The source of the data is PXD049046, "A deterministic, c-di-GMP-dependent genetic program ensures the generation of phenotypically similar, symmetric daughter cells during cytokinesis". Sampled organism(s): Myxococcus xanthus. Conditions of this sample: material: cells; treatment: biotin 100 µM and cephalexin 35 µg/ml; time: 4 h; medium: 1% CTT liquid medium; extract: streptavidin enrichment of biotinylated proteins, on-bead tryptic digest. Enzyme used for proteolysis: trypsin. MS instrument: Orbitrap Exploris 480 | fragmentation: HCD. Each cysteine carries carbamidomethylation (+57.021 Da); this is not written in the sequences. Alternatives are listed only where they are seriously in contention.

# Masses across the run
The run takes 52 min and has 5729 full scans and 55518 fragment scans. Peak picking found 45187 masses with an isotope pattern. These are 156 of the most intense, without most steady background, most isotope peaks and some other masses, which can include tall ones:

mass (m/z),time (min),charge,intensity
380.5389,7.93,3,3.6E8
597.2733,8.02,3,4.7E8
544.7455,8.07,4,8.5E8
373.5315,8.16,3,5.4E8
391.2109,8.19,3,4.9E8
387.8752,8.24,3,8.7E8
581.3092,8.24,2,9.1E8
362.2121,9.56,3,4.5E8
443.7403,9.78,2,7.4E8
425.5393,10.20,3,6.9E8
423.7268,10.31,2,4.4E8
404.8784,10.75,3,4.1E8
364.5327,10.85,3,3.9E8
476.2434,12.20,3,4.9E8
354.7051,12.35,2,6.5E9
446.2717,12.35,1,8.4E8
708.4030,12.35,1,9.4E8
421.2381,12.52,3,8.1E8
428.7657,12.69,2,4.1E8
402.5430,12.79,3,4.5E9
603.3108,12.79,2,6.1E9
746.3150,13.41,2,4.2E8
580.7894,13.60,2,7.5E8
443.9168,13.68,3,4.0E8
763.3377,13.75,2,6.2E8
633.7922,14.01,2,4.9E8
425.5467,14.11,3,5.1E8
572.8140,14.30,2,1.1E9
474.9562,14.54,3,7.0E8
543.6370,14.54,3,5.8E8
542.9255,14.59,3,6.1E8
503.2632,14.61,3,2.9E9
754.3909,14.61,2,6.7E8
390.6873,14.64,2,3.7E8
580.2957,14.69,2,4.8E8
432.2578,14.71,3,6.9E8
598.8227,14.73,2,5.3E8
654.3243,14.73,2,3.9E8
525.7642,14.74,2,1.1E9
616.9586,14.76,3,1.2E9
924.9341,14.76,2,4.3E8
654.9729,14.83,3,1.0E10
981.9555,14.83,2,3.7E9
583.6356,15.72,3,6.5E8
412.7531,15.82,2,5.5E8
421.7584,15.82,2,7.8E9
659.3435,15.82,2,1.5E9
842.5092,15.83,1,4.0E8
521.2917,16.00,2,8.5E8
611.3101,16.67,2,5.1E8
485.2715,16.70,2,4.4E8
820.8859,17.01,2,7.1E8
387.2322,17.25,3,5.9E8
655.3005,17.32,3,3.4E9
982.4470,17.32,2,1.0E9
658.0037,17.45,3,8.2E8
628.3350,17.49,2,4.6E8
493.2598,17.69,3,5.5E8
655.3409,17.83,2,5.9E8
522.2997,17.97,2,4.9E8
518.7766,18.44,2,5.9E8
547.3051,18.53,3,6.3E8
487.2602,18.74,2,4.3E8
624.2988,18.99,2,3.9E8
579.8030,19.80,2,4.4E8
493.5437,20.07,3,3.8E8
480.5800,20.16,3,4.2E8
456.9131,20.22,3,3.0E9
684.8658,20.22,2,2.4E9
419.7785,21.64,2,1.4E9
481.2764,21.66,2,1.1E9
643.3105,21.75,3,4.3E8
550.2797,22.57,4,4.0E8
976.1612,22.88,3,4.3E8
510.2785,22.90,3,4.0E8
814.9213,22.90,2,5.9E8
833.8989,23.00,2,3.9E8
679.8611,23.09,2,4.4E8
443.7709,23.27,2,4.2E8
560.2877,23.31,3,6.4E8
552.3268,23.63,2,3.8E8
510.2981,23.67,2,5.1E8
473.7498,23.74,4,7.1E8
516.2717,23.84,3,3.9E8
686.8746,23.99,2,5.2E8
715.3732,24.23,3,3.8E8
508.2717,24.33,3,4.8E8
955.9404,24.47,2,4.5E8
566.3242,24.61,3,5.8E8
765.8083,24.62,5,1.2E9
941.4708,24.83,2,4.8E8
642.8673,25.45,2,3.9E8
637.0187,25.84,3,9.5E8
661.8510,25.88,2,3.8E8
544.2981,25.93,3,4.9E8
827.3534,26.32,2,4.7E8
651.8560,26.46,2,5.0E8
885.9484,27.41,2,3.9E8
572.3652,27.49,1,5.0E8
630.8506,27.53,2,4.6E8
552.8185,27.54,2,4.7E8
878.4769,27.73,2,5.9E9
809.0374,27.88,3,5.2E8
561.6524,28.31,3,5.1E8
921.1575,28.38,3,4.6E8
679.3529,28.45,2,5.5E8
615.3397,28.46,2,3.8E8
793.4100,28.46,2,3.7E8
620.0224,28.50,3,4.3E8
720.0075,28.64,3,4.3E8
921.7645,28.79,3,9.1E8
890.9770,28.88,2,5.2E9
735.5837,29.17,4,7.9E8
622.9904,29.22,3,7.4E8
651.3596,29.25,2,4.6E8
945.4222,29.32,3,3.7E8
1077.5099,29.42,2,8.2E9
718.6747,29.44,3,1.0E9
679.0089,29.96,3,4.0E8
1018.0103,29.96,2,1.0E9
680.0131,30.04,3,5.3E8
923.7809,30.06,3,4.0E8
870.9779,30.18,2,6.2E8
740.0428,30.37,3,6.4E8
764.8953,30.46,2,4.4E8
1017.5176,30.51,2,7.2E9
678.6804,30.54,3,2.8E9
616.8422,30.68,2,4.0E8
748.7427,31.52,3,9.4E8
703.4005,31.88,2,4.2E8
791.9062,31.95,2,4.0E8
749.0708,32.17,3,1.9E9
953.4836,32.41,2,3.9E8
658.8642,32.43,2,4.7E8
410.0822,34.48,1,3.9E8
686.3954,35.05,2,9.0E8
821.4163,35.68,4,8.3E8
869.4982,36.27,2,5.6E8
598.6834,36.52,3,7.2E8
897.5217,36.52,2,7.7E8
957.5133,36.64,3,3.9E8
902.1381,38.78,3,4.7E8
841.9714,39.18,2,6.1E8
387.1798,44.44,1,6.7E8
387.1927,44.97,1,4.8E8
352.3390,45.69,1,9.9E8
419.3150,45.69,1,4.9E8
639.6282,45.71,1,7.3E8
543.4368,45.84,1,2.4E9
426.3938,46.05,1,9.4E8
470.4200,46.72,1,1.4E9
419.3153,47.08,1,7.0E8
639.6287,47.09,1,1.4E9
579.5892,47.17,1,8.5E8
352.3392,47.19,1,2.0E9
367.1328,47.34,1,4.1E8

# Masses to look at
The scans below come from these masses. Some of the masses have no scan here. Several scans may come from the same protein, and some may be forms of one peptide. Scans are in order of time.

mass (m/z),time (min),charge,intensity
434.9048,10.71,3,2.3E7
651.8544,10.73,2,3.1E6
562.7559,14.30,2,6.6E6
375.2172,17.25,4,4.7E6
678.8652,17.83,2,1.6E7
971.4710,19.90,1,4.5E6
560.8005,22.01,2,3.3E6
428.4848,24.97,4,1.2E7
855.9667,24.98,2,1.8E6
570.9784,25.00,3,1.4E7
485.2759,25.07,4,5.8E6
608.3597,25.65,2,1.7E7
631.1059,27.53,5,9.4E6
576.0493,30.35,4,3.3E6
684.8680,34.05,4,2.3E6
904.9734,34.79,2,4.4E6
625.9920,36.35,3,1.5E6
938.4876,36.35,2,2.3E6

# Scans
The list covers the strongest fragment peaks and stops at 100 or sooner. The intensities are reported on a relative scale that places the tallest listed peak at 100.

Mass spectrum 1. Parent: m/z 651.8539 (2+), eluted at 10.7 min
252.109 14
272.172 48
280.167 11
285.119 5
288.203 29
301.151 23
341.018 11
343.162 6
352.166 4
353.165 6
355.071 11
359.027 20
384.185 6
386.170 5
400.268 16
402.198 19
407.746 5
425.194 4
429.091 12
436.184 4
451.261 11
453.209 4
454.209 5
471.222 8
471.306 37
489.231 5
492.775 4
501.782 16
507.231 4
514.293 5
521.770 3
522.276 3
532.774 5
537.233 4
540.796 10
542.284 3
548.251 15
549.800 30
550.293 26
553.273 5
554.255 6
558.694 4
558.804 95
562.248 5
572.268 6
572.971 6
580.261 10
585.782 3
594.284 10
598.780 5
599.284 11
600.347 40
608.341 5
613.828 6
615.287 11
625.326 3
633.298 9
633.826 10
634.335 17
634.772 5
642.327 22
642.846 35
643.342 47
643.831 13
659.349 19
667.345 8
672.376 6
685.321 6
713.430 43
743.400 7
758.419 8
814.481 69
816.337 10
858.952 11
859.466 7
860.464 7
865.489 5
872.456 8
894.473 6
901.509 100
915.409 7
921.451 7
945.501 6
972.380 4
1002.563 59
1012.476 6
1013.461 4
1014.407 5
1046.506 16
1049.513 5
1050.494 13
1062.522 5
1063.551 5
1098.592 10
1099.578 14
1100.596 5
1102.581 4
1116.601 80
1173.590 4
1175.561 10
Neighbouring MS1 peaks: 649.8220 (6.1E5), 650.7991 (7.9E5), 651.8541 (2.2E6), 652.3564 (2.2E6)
Peak labels: 272.172: y_2 +PR; 400.268: y_3 +K; 471.306: y_4 +A; 600.347: y_5 +E; 713.430: y_6 +L; 814.481: y_7 +T; 407.746: y_7++; 901.509: y_8 +S; 451.261: y_8++; 1002.563: y_9 +T; 501.782: y_9++; 1116.601: y_10 +N; 558.804: y_10++; 608.341: y_11++ +V; 301.151: b_3 +SVN; 402.198: b_4 +T; 489.231: b_5 +S; 492.775: y_9-H2O++; 1098.592: y_10-H2O; 1099.578: y_10-NH3; 549.800: y_10-H2O++; 550.293: y_10-NH3++; 384.185: b_4-H2O; 471.222: b_5-H2O; 572.268: b_6-H2O; 642.846: precursor-H2O++; 643.342: precursor-NH3++
Assignment: SVNTSTLEAKPR
Estimated confidence: very high
From: Large ribosomal subunit protein bL25 (rplY, Q1D293)

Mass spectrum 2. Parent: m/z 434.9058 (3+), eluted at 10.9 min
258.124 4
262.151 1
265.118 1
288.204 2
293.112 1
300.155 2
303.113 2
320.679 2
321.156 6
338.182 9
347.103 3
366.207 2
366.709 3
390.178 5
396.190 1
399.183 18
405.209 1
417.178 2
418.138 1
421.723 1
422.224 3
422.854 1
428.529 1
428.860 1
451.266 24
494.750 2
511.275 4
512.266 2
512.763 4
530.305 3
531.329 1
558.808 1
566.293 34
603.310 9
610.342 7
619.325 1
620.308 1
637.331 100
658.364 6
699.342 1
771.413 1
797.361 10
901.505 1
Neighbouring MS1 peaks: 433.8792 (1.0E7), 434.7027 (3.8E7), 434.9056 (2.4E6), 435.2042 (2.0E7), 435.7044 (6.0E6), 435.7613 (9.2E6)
The same neutral mass as scan 1, in a different charge state and at about the same time. Recurring here: that scan's y_8, y_8++ and y_10++.
Peak labels: 901.505: y_8; 451.266: y_8++; 558.808: y_10++ +NT
Assignment: SVNTSTLEAKPR
Estimated confidence: low
From: Large ribosomal subunit protein bL25 (rplY, Q1D293), if the peptide is right
Another precursor seems to contribute: ACADIYR [z=2] - 303.113: b_3; 338.182: y_2; 418.138: b_4; 566.293: y_4; 637.331: y_5; 797.361: y_6

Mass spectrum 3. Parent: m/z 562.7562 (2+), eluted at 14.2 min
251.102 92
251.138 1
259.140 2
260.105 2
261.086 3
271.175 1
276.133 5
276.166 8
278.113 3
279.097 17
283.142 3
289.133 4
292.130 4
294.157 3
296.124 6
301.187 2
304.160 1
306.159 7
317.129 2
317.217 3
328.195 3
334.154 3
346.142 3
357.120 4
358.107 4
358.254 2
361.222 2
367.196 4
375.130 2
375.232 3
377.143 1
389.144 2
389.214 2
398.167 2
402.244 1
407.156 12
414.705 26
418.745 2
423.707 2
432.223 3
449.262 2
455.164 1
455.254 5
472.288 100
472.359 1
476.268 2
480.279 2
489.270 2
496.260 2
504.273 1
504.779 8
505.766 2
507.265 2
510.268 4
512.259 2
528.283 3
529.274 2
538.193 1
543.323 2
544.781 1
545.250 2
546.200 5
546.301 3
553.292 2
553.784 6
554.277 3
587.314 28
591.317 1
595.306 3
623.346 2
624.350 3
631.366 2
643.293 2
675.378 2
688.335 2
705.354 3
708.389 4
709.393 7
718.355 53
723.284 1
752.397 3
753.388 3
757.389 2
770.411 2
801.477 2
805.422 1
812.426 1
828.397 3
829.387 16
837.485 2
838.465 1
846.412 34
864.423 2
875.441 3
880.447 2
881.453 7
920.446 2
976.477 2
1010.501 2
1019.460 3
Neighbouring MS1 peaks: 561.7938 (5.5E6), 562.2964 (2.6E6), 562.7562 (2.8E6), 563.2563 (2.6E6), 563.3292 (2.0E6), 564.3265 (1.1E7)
Peak labels: 276.166: y_2 +TR; 375.232: y_3 +V; 472.288: y_4 +P; 587.314: y_5 +D; 294.157: y_5++; 718.355: y_6 +M; 846.412: y_7 +Q; 423.707: y_7++; 279.097: b_2 +DY; 407.156: b_3 +Q; 538.193: b_4 +M; 259.140: y_2-NH3; 455.254: y_4-NH3; 828.397: y_7-H2O; 829.387: y_7-NH3; 414.705: y_7-H2O++; 261.086: b_2-H2O; 389.144: b_3-H2O; 251.102: a_2; 260.105: QM internal; 292.130: YQ internal; 375.130: QMD internal
Assignment: DYQMDPVTR
Estimated confidence: very high
From: Large ribosomal subunit protein bL25 (rplY, Q1D293)
Another precursor seems to contribute: DGNKLDLYGK [z=2] - 367.196: y_3; 480.279: y_4; 595.306: y_5; 708.389: y_6; 976.477: b_9

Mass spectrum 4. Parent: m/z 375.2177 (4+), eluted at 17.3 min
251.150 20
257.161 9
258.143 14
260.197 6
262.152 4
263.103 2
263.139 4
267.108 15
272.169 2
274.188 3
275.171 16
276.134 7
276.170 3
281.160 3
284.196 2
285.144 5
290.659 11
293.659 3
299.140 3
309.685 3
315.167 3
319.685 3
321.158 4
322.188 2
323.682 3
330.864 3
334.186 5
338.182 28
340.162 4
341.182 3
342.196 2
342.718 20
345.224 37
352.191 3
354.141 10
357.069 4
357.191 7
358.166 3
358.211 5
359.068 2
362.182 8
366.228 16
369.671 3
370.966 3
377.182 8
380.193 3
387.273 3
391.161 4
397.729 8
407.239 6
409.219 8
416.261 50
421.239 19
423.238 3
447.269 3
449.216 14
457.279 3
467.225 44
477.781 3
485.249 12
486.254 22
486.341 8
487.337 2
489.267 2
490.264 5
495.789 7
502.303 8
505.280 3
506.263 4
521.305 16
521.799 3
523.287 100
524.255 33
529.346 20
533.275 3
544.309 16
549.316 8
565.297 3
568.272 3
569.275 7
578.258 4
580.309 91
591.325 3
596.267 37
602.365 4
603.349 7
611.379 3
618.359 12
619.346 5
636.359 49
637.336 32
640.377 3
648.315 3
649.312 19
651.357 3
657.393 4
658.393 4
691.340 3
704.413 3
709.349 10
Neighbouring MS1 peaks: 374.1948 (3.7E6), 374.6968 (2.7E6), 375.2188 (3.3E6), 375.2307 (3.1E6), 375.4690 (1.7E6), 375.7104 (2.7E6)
Peak labels: 358.211: y_3 +NPK; 457.279: y_4 +V; 544.309: y_5 +S; 657.393: y_6 +I; 397.729: y_7++ +H; 447.269: y_8++ +V; 495.789: y_9++ +P; 330.864: y_9+++; 251.150: b_2 +HL; 380.193: b_3 +E; 704.413: b_6 +KPV; 421.239: b_7++ +H; 281.160: b_7+++; 477.781: b_8++ +I; 521.305: b_9++ +S; 341.182: y_3-NH3; 640.377: y_6-NH3; 362.182: b_3-H2O; 619.346: b_11-NH3++; 370.966: precursor-NH3++++
Assignment: HLEKPVHISVNPK
Estimated confidence: high
From: Large ribosomal subunit protein bL25 (rplY, Q1D293)
Another precursor seems to contribute: HESLELAVAR [z=3] - 267.108: b_2; 345.224: y_3; 354.141: b_3; 416.261: y_4; 467.225: b_4; 529.346: y_5; 596.267: b_5; 658.393: y_6; 709.349: b_6

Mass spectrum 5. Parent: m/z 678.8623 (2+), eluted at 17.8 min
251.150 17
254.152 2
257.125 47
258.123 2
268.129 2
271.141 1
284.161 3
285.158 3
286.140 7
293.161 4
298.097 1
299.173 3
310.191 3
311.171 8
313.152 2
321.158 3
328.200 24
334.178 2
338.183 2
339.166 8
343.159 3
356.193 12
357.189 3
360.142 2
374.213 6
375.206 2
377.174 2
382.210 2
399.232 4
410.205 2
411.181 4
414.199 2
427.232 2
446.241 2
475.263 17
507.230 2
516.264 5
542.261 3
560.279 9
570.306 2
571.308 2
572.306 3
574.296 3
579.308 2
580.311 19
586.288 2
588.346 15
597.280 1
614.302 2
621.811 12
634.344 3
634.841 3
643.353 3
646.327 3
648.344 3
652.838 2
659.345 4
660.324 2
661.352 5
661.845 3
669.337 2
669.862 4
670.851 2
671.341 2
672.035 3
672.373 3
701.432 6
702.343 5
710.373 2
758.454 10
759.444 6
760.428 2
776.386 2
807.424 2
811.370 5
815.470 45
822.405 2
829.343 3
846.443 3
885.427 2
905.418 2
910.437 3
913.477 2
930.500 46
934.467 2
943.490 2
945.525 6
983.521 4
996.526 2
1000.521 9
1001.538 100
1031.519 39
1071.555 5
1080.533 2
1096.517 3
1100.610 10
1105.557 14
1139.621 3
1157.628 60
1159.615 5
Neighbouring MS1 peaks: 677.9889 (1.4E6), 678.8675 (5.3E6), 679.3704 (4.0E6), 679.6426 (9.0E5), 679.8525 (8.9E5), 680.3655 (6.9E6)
Peak labels: 374.213: y_3 +QAR; 475.263: y_4 +T; 588.346: y_5 +L; 701.432: y_6 +L; 758.454: y_7 +G; 815.470: y_8 +G; 930.500: y_9 +D; 1001.538: y_10 +A; 1100.610: y_11 +V; 1157.628: y_12 +G; 643.353: y_13++ +Q; 257.125: b_3 +AQG; 356.193: b_4 +V; 427.232: b_5 +A; 542.261: b_6 +D; 983.521: b_11; 357.189: y_3-NH3; 399.232: y_8-H2O++; 913.477: y_9-NH3; 1139.621: y_12-H2O; 570.306: y_12-H2O++; 634.344: y_13-H2O++; 634.841: y_13-NH3++; 338.183: b_4-H2O; 339.166: b_4-NH3; 410.205: b_5-NH3; 328.200: a_4; 669.862: precursor-H2O++; 285.158: QGV internal; 286.140: VAD internal; 343.159: GVAD internal
Assignment: AQGVADGGLLTQAR
Estimated confidence: very high
From: Large ribosomal subunit protein bL25 (rplY, Q1D293)

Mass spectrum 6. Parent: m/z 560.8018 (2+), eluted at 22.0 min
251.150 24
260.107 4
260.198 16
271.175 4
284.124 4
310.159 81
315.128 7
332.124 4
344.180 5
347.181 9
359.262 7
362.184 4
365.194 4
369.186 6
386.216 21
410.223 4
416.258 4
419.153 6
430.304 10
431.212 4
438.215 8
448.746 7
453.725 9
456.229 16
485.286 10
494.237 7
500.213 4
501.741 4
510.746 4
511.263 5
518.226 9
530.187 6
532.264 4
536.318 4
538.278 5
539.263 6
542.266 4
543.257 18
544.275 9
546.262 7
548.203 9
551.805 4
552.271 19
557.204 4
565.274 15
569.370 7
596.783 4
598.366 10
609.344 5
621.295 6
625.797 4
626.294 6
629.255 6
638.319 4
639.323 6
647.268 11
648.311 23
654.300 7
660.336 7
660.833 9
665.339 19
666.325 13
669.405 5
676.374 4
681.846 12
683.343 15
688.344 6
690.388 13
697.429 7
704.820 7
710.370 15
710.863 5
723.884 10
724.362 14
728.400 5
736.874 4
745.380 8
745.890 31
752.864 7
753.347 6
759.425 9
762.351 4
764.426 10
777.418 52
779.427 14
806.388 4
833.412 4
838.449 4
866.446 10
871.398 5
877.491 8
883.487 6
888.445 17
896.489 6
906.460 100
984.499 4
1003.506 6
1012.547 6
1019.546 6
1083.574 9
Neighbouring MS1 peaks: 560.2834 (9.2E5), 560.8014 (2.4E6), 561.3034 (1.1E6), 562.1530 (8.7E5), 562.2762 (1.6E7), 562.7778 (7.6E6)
Peak labels: 260.198: y_2 +IK; 359.262: y_3 +V; 430.304: y_4 +A; 690.388: y_6 +ME; 777.418: y_7 +S; 906.460: y_8 +E; 453.725: y_8++; 1019.546: y_9 +L; 344.180: b_3 +TLE; 431.212: b_4 +S; 271.175: y_5-H2O++; 888.445: y_8-H2O; 551.805: precursor-H2O++; 332.124: MEA internal
Assignment: TLESMEAVIK
Estimated confidence: very high
From: protein-secreting ATPase (gspE, Q1D9E1)

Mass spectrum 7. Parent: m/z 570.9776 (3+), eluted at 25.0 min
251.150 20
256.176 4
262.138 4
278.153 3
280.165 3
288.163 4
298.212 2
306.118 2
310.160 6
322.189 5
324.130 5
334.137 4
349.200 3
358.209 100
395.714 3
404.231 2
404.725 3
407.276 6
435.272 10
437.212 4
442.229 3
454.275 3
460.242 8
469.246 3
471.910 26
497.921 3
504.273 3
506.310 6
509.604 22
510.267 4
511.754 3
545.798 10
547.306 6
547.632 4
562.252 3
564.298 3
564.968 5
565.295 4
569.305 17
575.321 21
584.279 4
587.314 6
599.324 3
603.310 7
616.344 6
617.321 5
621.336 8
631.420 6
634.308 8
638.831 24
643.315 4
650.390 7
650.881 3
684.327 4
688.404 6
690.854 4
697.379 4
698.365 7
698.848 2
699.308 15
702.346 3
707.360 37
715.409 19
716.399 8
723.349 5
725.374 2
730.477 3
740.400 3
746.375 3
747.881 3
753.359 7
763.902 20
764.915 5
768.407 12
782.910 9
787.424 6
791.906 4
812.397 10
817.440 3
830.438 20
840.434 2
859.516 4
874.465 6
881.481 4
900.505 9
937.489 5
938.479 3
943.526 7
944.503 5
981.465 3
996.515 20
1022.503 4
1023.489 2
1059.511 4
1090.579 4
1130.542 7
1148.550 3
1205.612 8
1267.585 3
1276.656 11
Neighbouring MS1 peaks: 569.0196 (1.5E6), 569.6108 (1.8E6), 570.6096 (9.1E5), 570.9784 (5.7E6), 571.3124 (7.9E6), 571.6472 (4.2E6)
Peak labels: 262.138: y_2 +DK; 460.242: y_4 +PT; 616.344: y_5 +R; 715.409: y_6 +V; 358.209: y_6++; 830.438: y_7 +D; 943.526: y_8 +L; 1090.579: y_9 +F; 545.798: y_9++; 1205.612: y_10 +D; 603.310: y_10++; 1276.656: y_11 +A; 638.831: y_11++; 707.360: y_12++ +H; 471.910: y_12+++; 763.902: y_13++ +L; 509.604: y_13+++; 298.212: b_3 +AIL; 435.272: b_4 +H; 506.310: b_5 +A; 621.336: b_6 +D; 768.407: b_7 +F; 881.481: b_8 +L; 996.515: b_9 +D; 782.910: b_14++; 442.229: y_4-H2O; 349.200: y_6-H2O++; 698.848: y_12-NH3++; 407.276: a_4; 564.968: precursor-H2O+++; 251.150: LH internal; 256.176: VR internal; 322.189: LHA internal; 324.130: HAD internal; 437.212: LHAD internal; 454.275: VRPT internal
Assignment: AILHADFLDVRPTDK
Estimated confidence: very high
From: Large ribosomal subunit protein bL25 (rplY, Q1D293)

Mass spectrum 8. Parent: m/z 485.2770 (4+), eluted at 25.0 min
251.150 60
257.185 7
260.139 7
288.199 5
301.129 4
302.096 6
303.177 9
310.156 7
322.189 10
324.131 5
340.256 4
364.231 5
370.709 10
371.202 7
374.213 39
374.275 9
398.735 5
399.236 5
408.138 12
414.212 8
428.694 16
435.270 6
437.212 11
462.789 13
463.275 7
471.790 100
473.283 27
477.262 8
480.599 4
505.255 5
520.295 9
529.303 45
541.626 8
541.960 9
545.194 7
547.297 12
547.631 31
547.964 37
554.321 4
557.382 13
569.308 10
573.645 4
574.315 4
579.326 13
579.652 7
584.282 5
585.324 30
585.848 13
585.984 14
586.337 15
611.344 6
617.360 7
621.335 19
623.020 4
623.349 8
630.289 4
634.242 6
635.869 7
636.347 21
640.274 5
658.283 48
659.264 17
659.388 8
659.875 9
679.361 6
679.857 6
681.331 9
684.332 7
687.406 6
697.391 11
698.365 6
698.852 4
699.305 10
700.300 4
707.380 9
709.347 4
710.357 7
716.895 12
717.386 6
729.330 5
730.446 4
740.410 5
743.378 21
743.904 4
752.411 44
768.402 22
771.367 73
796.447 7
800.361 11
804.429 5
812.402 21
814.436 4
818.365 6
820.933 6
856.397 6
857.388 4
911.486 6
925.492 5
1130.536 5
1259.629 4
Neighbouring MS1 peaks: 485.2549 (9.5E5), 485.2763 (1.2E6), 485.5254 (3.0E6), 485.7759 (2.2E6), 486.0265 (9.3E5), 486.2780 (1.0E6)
Compared with scan 7, this peptide measures about 227.17 Da heavier. The peaks in common include that scan's b_4, b_6 and b_7. Shifted by that mass, divided by the ion's charge: that scan's y_4 to 687.406 (y_6 here), y_6++ to 471.790 (y_8++ here), y_9++ to 659.388 (y_11++ here), y_10++ to 716.895 (y_12++ here), y_11++ to 752.411 (y_13++ here).
Peak labels: 374.275: y_3 +KVK; 687.406: y_6 +PTD; 471.790: y_8++ +VR; 529.303: y_9++ +D; 585.848: y_10++ +L; 659.388: y_11++ +F; 716.895: y_12++ +D; 752.411: y_13++ +A; 820.933: y_14++ +H; 547.631: y_14+++; 585.324: y_15+++ +L; 623.020: y_16+++ +I; 435.270: b_4; 621.335: b_6 +AD; 768.402: b_7 +F; 462.789: y_8-H2O++; 463.275: y_8-NH3++; 520.295: y_9-H2O++; 743.904: y_13-NH3++; 740.410: a_7; 322.189: LHA internal; 324.131: HAD internal; 364.231: ILH internal; 371.202: DVR internal; 437.212: LHAD internal; 547.964: y_14+++ isotope; 623.349: y_16+++ isotope
Assignment: AILHADFLDVRPTDKVK
Estimated confidence: very high
From: Large ribosomal subunit protein bL25 (rplY, Q1D293)

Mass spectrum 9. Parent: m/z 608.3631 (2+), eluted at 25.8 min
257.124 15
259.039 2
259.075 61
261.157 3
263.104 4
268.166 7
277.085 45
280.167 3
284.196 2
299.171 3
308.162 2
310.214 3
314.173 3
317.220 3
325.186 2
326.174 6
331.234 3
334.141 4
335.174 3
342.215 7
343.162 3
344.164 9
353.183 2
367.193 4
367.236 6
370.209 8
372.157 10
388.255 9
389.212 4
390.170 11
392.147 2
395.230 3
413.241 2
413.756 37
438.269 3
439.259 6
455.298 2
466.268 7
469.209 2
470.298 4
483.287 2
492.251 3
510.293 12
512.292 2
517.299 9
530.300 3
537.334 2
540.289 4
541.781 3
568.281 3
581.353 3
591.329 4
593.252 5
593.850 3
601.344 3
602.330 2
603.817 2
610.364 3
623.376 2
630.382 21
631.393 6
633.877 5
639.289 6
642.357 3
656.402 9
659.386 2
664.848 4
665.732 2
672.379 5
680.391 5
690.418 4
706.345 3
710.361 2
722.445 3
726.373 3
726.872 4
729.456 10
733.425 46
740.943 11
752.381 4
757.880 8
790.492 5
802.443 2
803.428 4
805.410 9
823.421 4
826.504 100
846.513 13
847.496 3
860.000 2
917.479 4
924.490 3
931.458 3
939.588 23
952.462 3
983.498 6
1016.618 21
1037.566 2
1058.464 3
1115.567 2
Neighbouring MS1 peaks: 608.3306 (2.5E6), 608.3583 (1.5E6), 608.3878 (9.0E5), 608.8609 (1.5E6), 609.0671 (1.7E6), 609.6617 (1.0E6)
Peak labels: 367.193: y_3 +YGK; 466.268: y_4 +V; 733.425: y_7 +PAV; 846.513: y_8 +I; 1016.618: y_10 +GL; 257.124: b_3 +AQG; 370.209: b_4 +L; 483.287: b_5 +I; 353.183: b_4-NH3; 342.215: a_4; 455.298: a_5
Assignment: AQGLIPAVVYGK
Estimated confidence: high
From: Large ribosomal subunit protein bL25 (rplY, Q1D293)
Another precursor seems to contribute: FDEALGMFER [z=2] - 263.104: b_2; 392.147: b_3; 639.289: y_5; 752.381: y_6; 952.462: y_8

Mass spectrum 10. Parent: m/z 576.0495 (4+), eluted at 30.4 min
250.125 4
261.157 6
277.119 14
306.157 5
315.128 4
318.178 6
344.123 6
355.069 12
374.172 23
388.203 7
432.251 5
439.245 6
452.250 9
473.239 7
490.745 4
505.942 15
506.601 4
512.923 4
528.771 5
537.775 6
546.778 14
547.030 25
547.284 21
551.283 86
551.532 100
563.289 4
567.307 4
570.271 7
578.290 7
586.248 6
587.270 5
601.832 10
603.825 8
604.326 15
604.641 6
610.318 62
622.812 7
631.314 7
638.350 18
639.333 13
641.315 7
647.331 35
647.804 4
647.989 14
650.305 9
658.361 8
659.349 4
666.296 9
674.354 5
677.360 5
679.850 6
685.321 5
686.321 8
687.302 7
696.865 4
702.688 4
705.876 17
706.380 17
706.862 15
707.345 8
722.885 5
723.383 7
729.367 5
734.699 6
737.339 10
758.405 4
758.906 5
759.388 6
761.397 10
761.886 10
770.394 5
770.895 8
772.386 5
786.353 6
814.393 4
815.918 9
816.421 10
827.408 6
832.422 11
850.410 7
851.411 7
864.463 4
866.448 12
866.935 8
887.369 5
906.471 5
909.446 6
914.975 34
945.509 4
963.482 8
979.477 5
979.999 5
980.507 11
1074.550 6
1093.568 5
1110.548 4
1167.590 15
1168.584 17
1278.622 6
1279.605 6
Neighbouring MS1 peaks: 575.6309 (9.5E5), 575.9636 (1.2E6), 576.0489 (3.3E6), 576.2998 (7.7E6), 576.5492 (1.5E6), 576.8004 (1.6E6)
Peak labels: 452.250: y_4; 638.350: y_6 +SV; 388.203: y_7++ +H; 832.422: y_8 +G; 945.509: y_9 +L; 1074.550: y_10 +E; 537.775: y_10++; 601.832: y_11++ +K; 658.361: y_12++ +L; 439.245: y_12+++; 722.885: y_13++ +E; 758.405: y_14++ +A; 505.942: y_14+++; 815.918: y_15++ +D; 866.448: y_16++ +T; 914.975: y_17++ +P; 610.318: y_17+++; 979.477: y_18++ +E; 734.699: y_20+++ +PF; 473.239: b_4; 786.353: b_7 +PTD; 528.771: y_10-H2O++; 906.471: y_17-NH3++; 866.935: b_16-H2O++; 723.383: y_13++ isotope; 758.906: y_14++ isotope
Assignment: VPFEPTDAELKELGHSVASFK
Estimated confidence: very high
From: protein-secreting ATPase (gspE, Q1D9E1)
Another precursor seems to contribute: ADQGFLLAHWNLDPK [z=3] - 315.128: b_3; 816.421: b_8; 909.446: y_7; 1093.568: y_9

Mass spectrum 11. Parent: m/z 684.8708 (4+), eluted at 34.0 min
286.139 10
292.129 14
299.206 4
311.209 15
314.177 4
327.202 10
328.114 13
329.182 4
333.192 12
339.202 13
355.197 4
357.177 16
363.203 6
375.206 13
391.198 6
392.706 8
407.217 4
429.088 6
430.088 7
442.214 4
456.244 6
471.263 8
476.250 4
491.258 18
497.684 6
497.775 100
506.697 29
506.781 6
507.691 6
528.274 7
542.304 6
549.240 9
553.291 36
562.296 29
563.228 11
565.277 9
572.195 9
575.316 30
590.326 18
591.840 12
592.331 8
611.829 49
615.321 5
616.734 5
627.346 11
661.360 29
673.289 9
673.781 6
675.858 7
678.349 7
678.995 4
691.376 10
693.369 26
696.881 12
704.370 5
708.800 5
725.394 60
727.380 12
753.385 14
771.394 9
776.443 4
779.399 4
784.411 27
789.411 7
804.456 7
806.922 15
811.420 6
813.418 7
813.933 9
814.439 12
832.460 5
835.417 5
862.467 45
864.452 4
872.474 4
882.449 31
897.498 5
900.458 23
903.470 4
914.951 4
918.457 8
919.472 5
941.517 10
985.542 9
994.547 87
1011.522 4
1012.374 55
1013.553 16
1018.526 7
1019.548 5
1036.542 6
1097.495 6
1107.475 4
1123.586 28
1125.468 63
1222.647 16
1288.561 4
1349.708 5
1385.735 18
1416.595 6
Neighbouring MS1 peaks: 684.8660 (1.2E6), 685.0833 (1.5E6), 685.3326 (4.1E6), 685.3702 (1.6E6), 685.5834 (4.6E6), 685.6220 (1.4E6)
Peak labels: 375.206: y_3 +PMK; 476.250: y_4 +T; 575.316: y_5 +V; 789.411: y_7 +VD; 918.457: y_8 +E; 1385.735: y_12; 693.369: y_12++; 813.933: y_15++ +GAI; 862.467: y_16++ +P; 528.274: b_4; 627.346: b_5 +V; 314.177: b_5++; 813.418: b_6 +W; 407.217: b_6++; 900.458: b_7 +S; 1013.553: b_8 +L; 771.394: y_7-H2O; 882.449: b_7-H2O; 442.214: b_7-NH3++; 985.542: a_8; 814.439: y_15++ isotope
Assignment: REIEVWSLPGAIPEKIEVDVTPMK
Estimated confidence: very high
From: Large ribosomal subunit protein bL25 (rplY, Q1D293)
Another precursor seems to contribute: MMGHDLPDDLYGAVVEPLGHVSAASR [z=4] - 491.258: y_5; 572.195: b_5; 590.326: y_6; 727.380: y_7; 994.547: y_10; 1123.586: y_11; 1125.468: b_10; 1222.647: y_12; 1416.595: b_13

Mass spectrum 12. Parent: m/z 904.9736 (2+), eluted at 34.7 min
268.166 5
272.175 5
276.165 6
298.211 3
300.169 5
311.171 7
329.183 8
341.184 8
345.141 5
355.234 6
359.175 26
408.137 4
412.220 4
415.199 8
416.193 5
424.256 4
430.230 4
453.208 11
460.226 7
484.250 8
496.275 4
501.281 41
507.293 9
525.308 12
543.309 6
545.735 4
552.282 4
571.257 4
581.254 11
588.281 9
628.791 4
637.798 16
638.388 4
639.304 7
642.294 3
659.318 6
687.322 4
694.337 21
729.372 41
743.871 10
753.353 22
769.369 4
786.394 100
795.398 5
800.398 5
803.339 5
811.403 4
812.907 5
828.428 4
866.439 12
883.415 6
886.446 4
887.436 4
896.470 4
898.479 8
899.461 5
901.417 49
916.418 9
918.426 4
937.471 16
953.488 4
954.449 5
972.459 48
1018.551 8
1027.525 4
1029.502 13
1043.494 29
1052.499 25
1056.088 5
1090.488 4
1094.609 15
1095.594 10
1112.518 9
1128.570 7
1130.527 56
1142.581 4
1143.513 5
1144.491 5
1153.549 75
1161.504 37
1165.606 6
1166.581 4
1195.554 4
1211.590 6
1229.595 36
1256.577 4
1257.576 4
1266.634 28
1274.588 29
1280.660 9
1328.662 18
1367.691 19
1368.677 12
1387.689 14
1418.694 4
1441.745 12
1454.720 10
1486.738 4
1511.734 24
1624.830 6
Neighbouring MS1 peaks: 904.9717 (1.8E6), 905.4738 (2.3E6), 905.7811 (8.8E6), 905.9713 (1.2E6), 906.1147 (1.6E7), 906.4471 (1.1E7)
Peak labels: 453.208: y_3 +YDR; 552.282: y_4 +V; 639.304: y_5 +S; 753.353: y_6 +N; 866.439: y_7 +I; 937.471: y_8 +A; 1052.499: y_9 +D; 1153.549: y_10 +T; 1266.634: y_11 +I; 1367.691: y_12 +T; 1454.720: y_13 +S; 1511.734: y_14 +G; 1624.830: y_15 +L; 812.907: y_15++; 298.211: b_3 +IAL; 355.234: b_4 +G; 543.309: b_6 +ST; 424.256: b_5-H2O; 525.308: b_6-H2O; 638.388: b_7-H2O; 896.470: precursor-NH3++; 329.183: ALGS internal
Assignment: IALGSTITDAINSVYDR
Estimated confidence: very high
From: protein-secreting ATPase (gspE, Q1D9E1)

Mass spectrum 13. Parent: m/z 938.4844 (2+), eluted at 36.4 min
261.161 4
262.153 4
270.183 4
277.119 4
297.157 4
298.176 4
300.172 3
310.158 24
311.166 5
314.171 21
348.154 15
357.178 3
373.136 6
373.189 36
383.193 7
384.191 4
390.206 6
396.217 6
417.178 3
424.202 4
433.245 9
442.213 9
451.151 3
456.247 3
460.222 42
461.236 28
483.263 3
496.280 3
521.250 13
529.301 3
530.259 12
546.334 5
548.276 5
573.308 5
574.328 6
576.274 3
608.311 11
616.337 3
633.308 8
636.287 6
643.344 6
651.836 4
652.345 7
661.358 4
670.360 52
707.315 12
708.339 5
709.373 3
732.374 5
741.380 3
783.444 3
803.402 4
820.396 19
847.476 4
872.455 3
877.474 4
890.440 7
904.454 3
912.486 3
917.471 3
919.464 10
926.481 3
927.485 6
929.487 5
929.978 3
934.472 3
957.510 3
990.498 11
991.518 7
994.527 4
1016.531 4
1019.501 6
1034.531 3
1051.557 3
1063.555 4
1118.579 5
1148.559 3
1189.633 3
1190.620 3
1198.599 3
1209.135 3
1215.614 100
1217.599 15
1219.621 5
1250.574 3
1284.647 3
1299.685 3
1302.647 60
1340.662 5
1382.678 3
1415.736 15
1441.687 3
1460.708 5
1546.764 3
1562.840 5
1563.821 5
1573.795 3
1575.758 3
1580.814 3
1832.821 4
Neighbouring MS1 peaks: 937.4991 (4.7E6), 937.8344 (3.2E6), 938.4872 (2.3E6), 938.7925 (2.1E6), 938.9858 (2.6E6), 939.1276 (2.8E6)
Peak labels: 262.153: y_2 +SR; 390.206: y_3 +Q; 521.250: y_4 +M; 636.287: y_5 +D; 707.315: y_6 +A; 820.396: y_7 +I; 919.464: y_8 +V; 990.498: y_9 +A; 1118.579: y_10 +Q; 1215.614: y_11 +P; 608.311: y_11++; 1302.647: y_12 +S; 651.836: y_12++; 1415.736: y_13 +L; 314.171: b_3 +IAE; 461.236: b_4 +F; 574.328: b_5 +L; 661.358: b_6 +S; 957.510: b_9 +PQA; 373.189: y_3-NH3; 1198.599: y_11-NH3; 1284.647: y_12-H2O; 643.344: b_6-H2O; 433.245: a_4; 929.487: precursor-H2O++; 929.978: precursor-NH3++; 261.161: FL internal; 277.119: EF internal; 297.157: PQA internal; 298.176: LSP internal; 348.154: AEF internal; 384.191: SPQA internal
Assignment: IAEFLSPQAVIADMQSR
Estimated confidence: very high
From: PTS fructose transporter subunit IIA (BHS09_05480, A0A4Y6B328)

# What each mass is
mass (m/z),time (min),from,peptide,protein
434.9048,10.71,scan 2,SVNTSTLEAKPR (uncertain),"rplY, if the peptide is right"
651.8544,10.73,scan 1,SVNTSTLEAKPR,rplY
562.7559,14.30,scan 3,DYQMDPVTR,rplY
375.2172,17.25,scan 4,HLEKPVHISVNPK,rplY
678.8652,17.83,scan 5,AQGVADGGLLTQAR,rplY
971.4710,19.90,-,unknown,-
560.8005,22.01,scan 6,TLESMEAVIK,gspE
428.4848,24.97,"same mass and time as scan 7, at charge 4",AILHADFLDVRPTDK,rplY
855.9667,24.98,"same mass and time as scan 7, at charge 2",AILHADFLDVRPTDK,rplY
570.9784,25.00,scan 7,AILHADFLDVRPTDK,rplY
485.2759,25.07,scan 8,AILHADFLDVRPTDKVK,rplY
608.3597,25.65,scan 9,AQGLIPAVVYGK,rplY
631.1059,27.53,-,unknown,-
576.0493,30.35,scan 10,VPFEPTDAELKELGHSVASFK,gspE
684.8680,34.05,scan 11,REIEVWSLPGAIPEKIEVDVTPMK,rplY
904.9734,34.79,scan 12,IALGSTITDAINSVYDR,gspE
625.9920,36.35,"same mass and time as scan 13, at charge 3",IAEFLSPQAVIADMQSR,PTS fructose transporter subunit IIA (A0A4Y6B328)
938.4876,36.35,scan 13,IAEFLSPQAVIADMQSR,PTS fructose transporter subunit IIA (A0A4Y6B328)

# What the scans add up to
- Scans 1, 3, 4, 5, 7, 8, 9 and 11: 8 peptides of Large ribosomal subunit protein bL25 (rplY, Q1D293). These scans cover residues 2-13, 26-50, 81-106 and 117-154 of its 220 residues. Scan 2 may belong here too.
- Scans 6, 10 and 12: 3 peptides of protein-secreting ATPase (gspE, Q1D9E1). These scans cover residues 162-178, 339-348 and 496-516 of its 605 residues.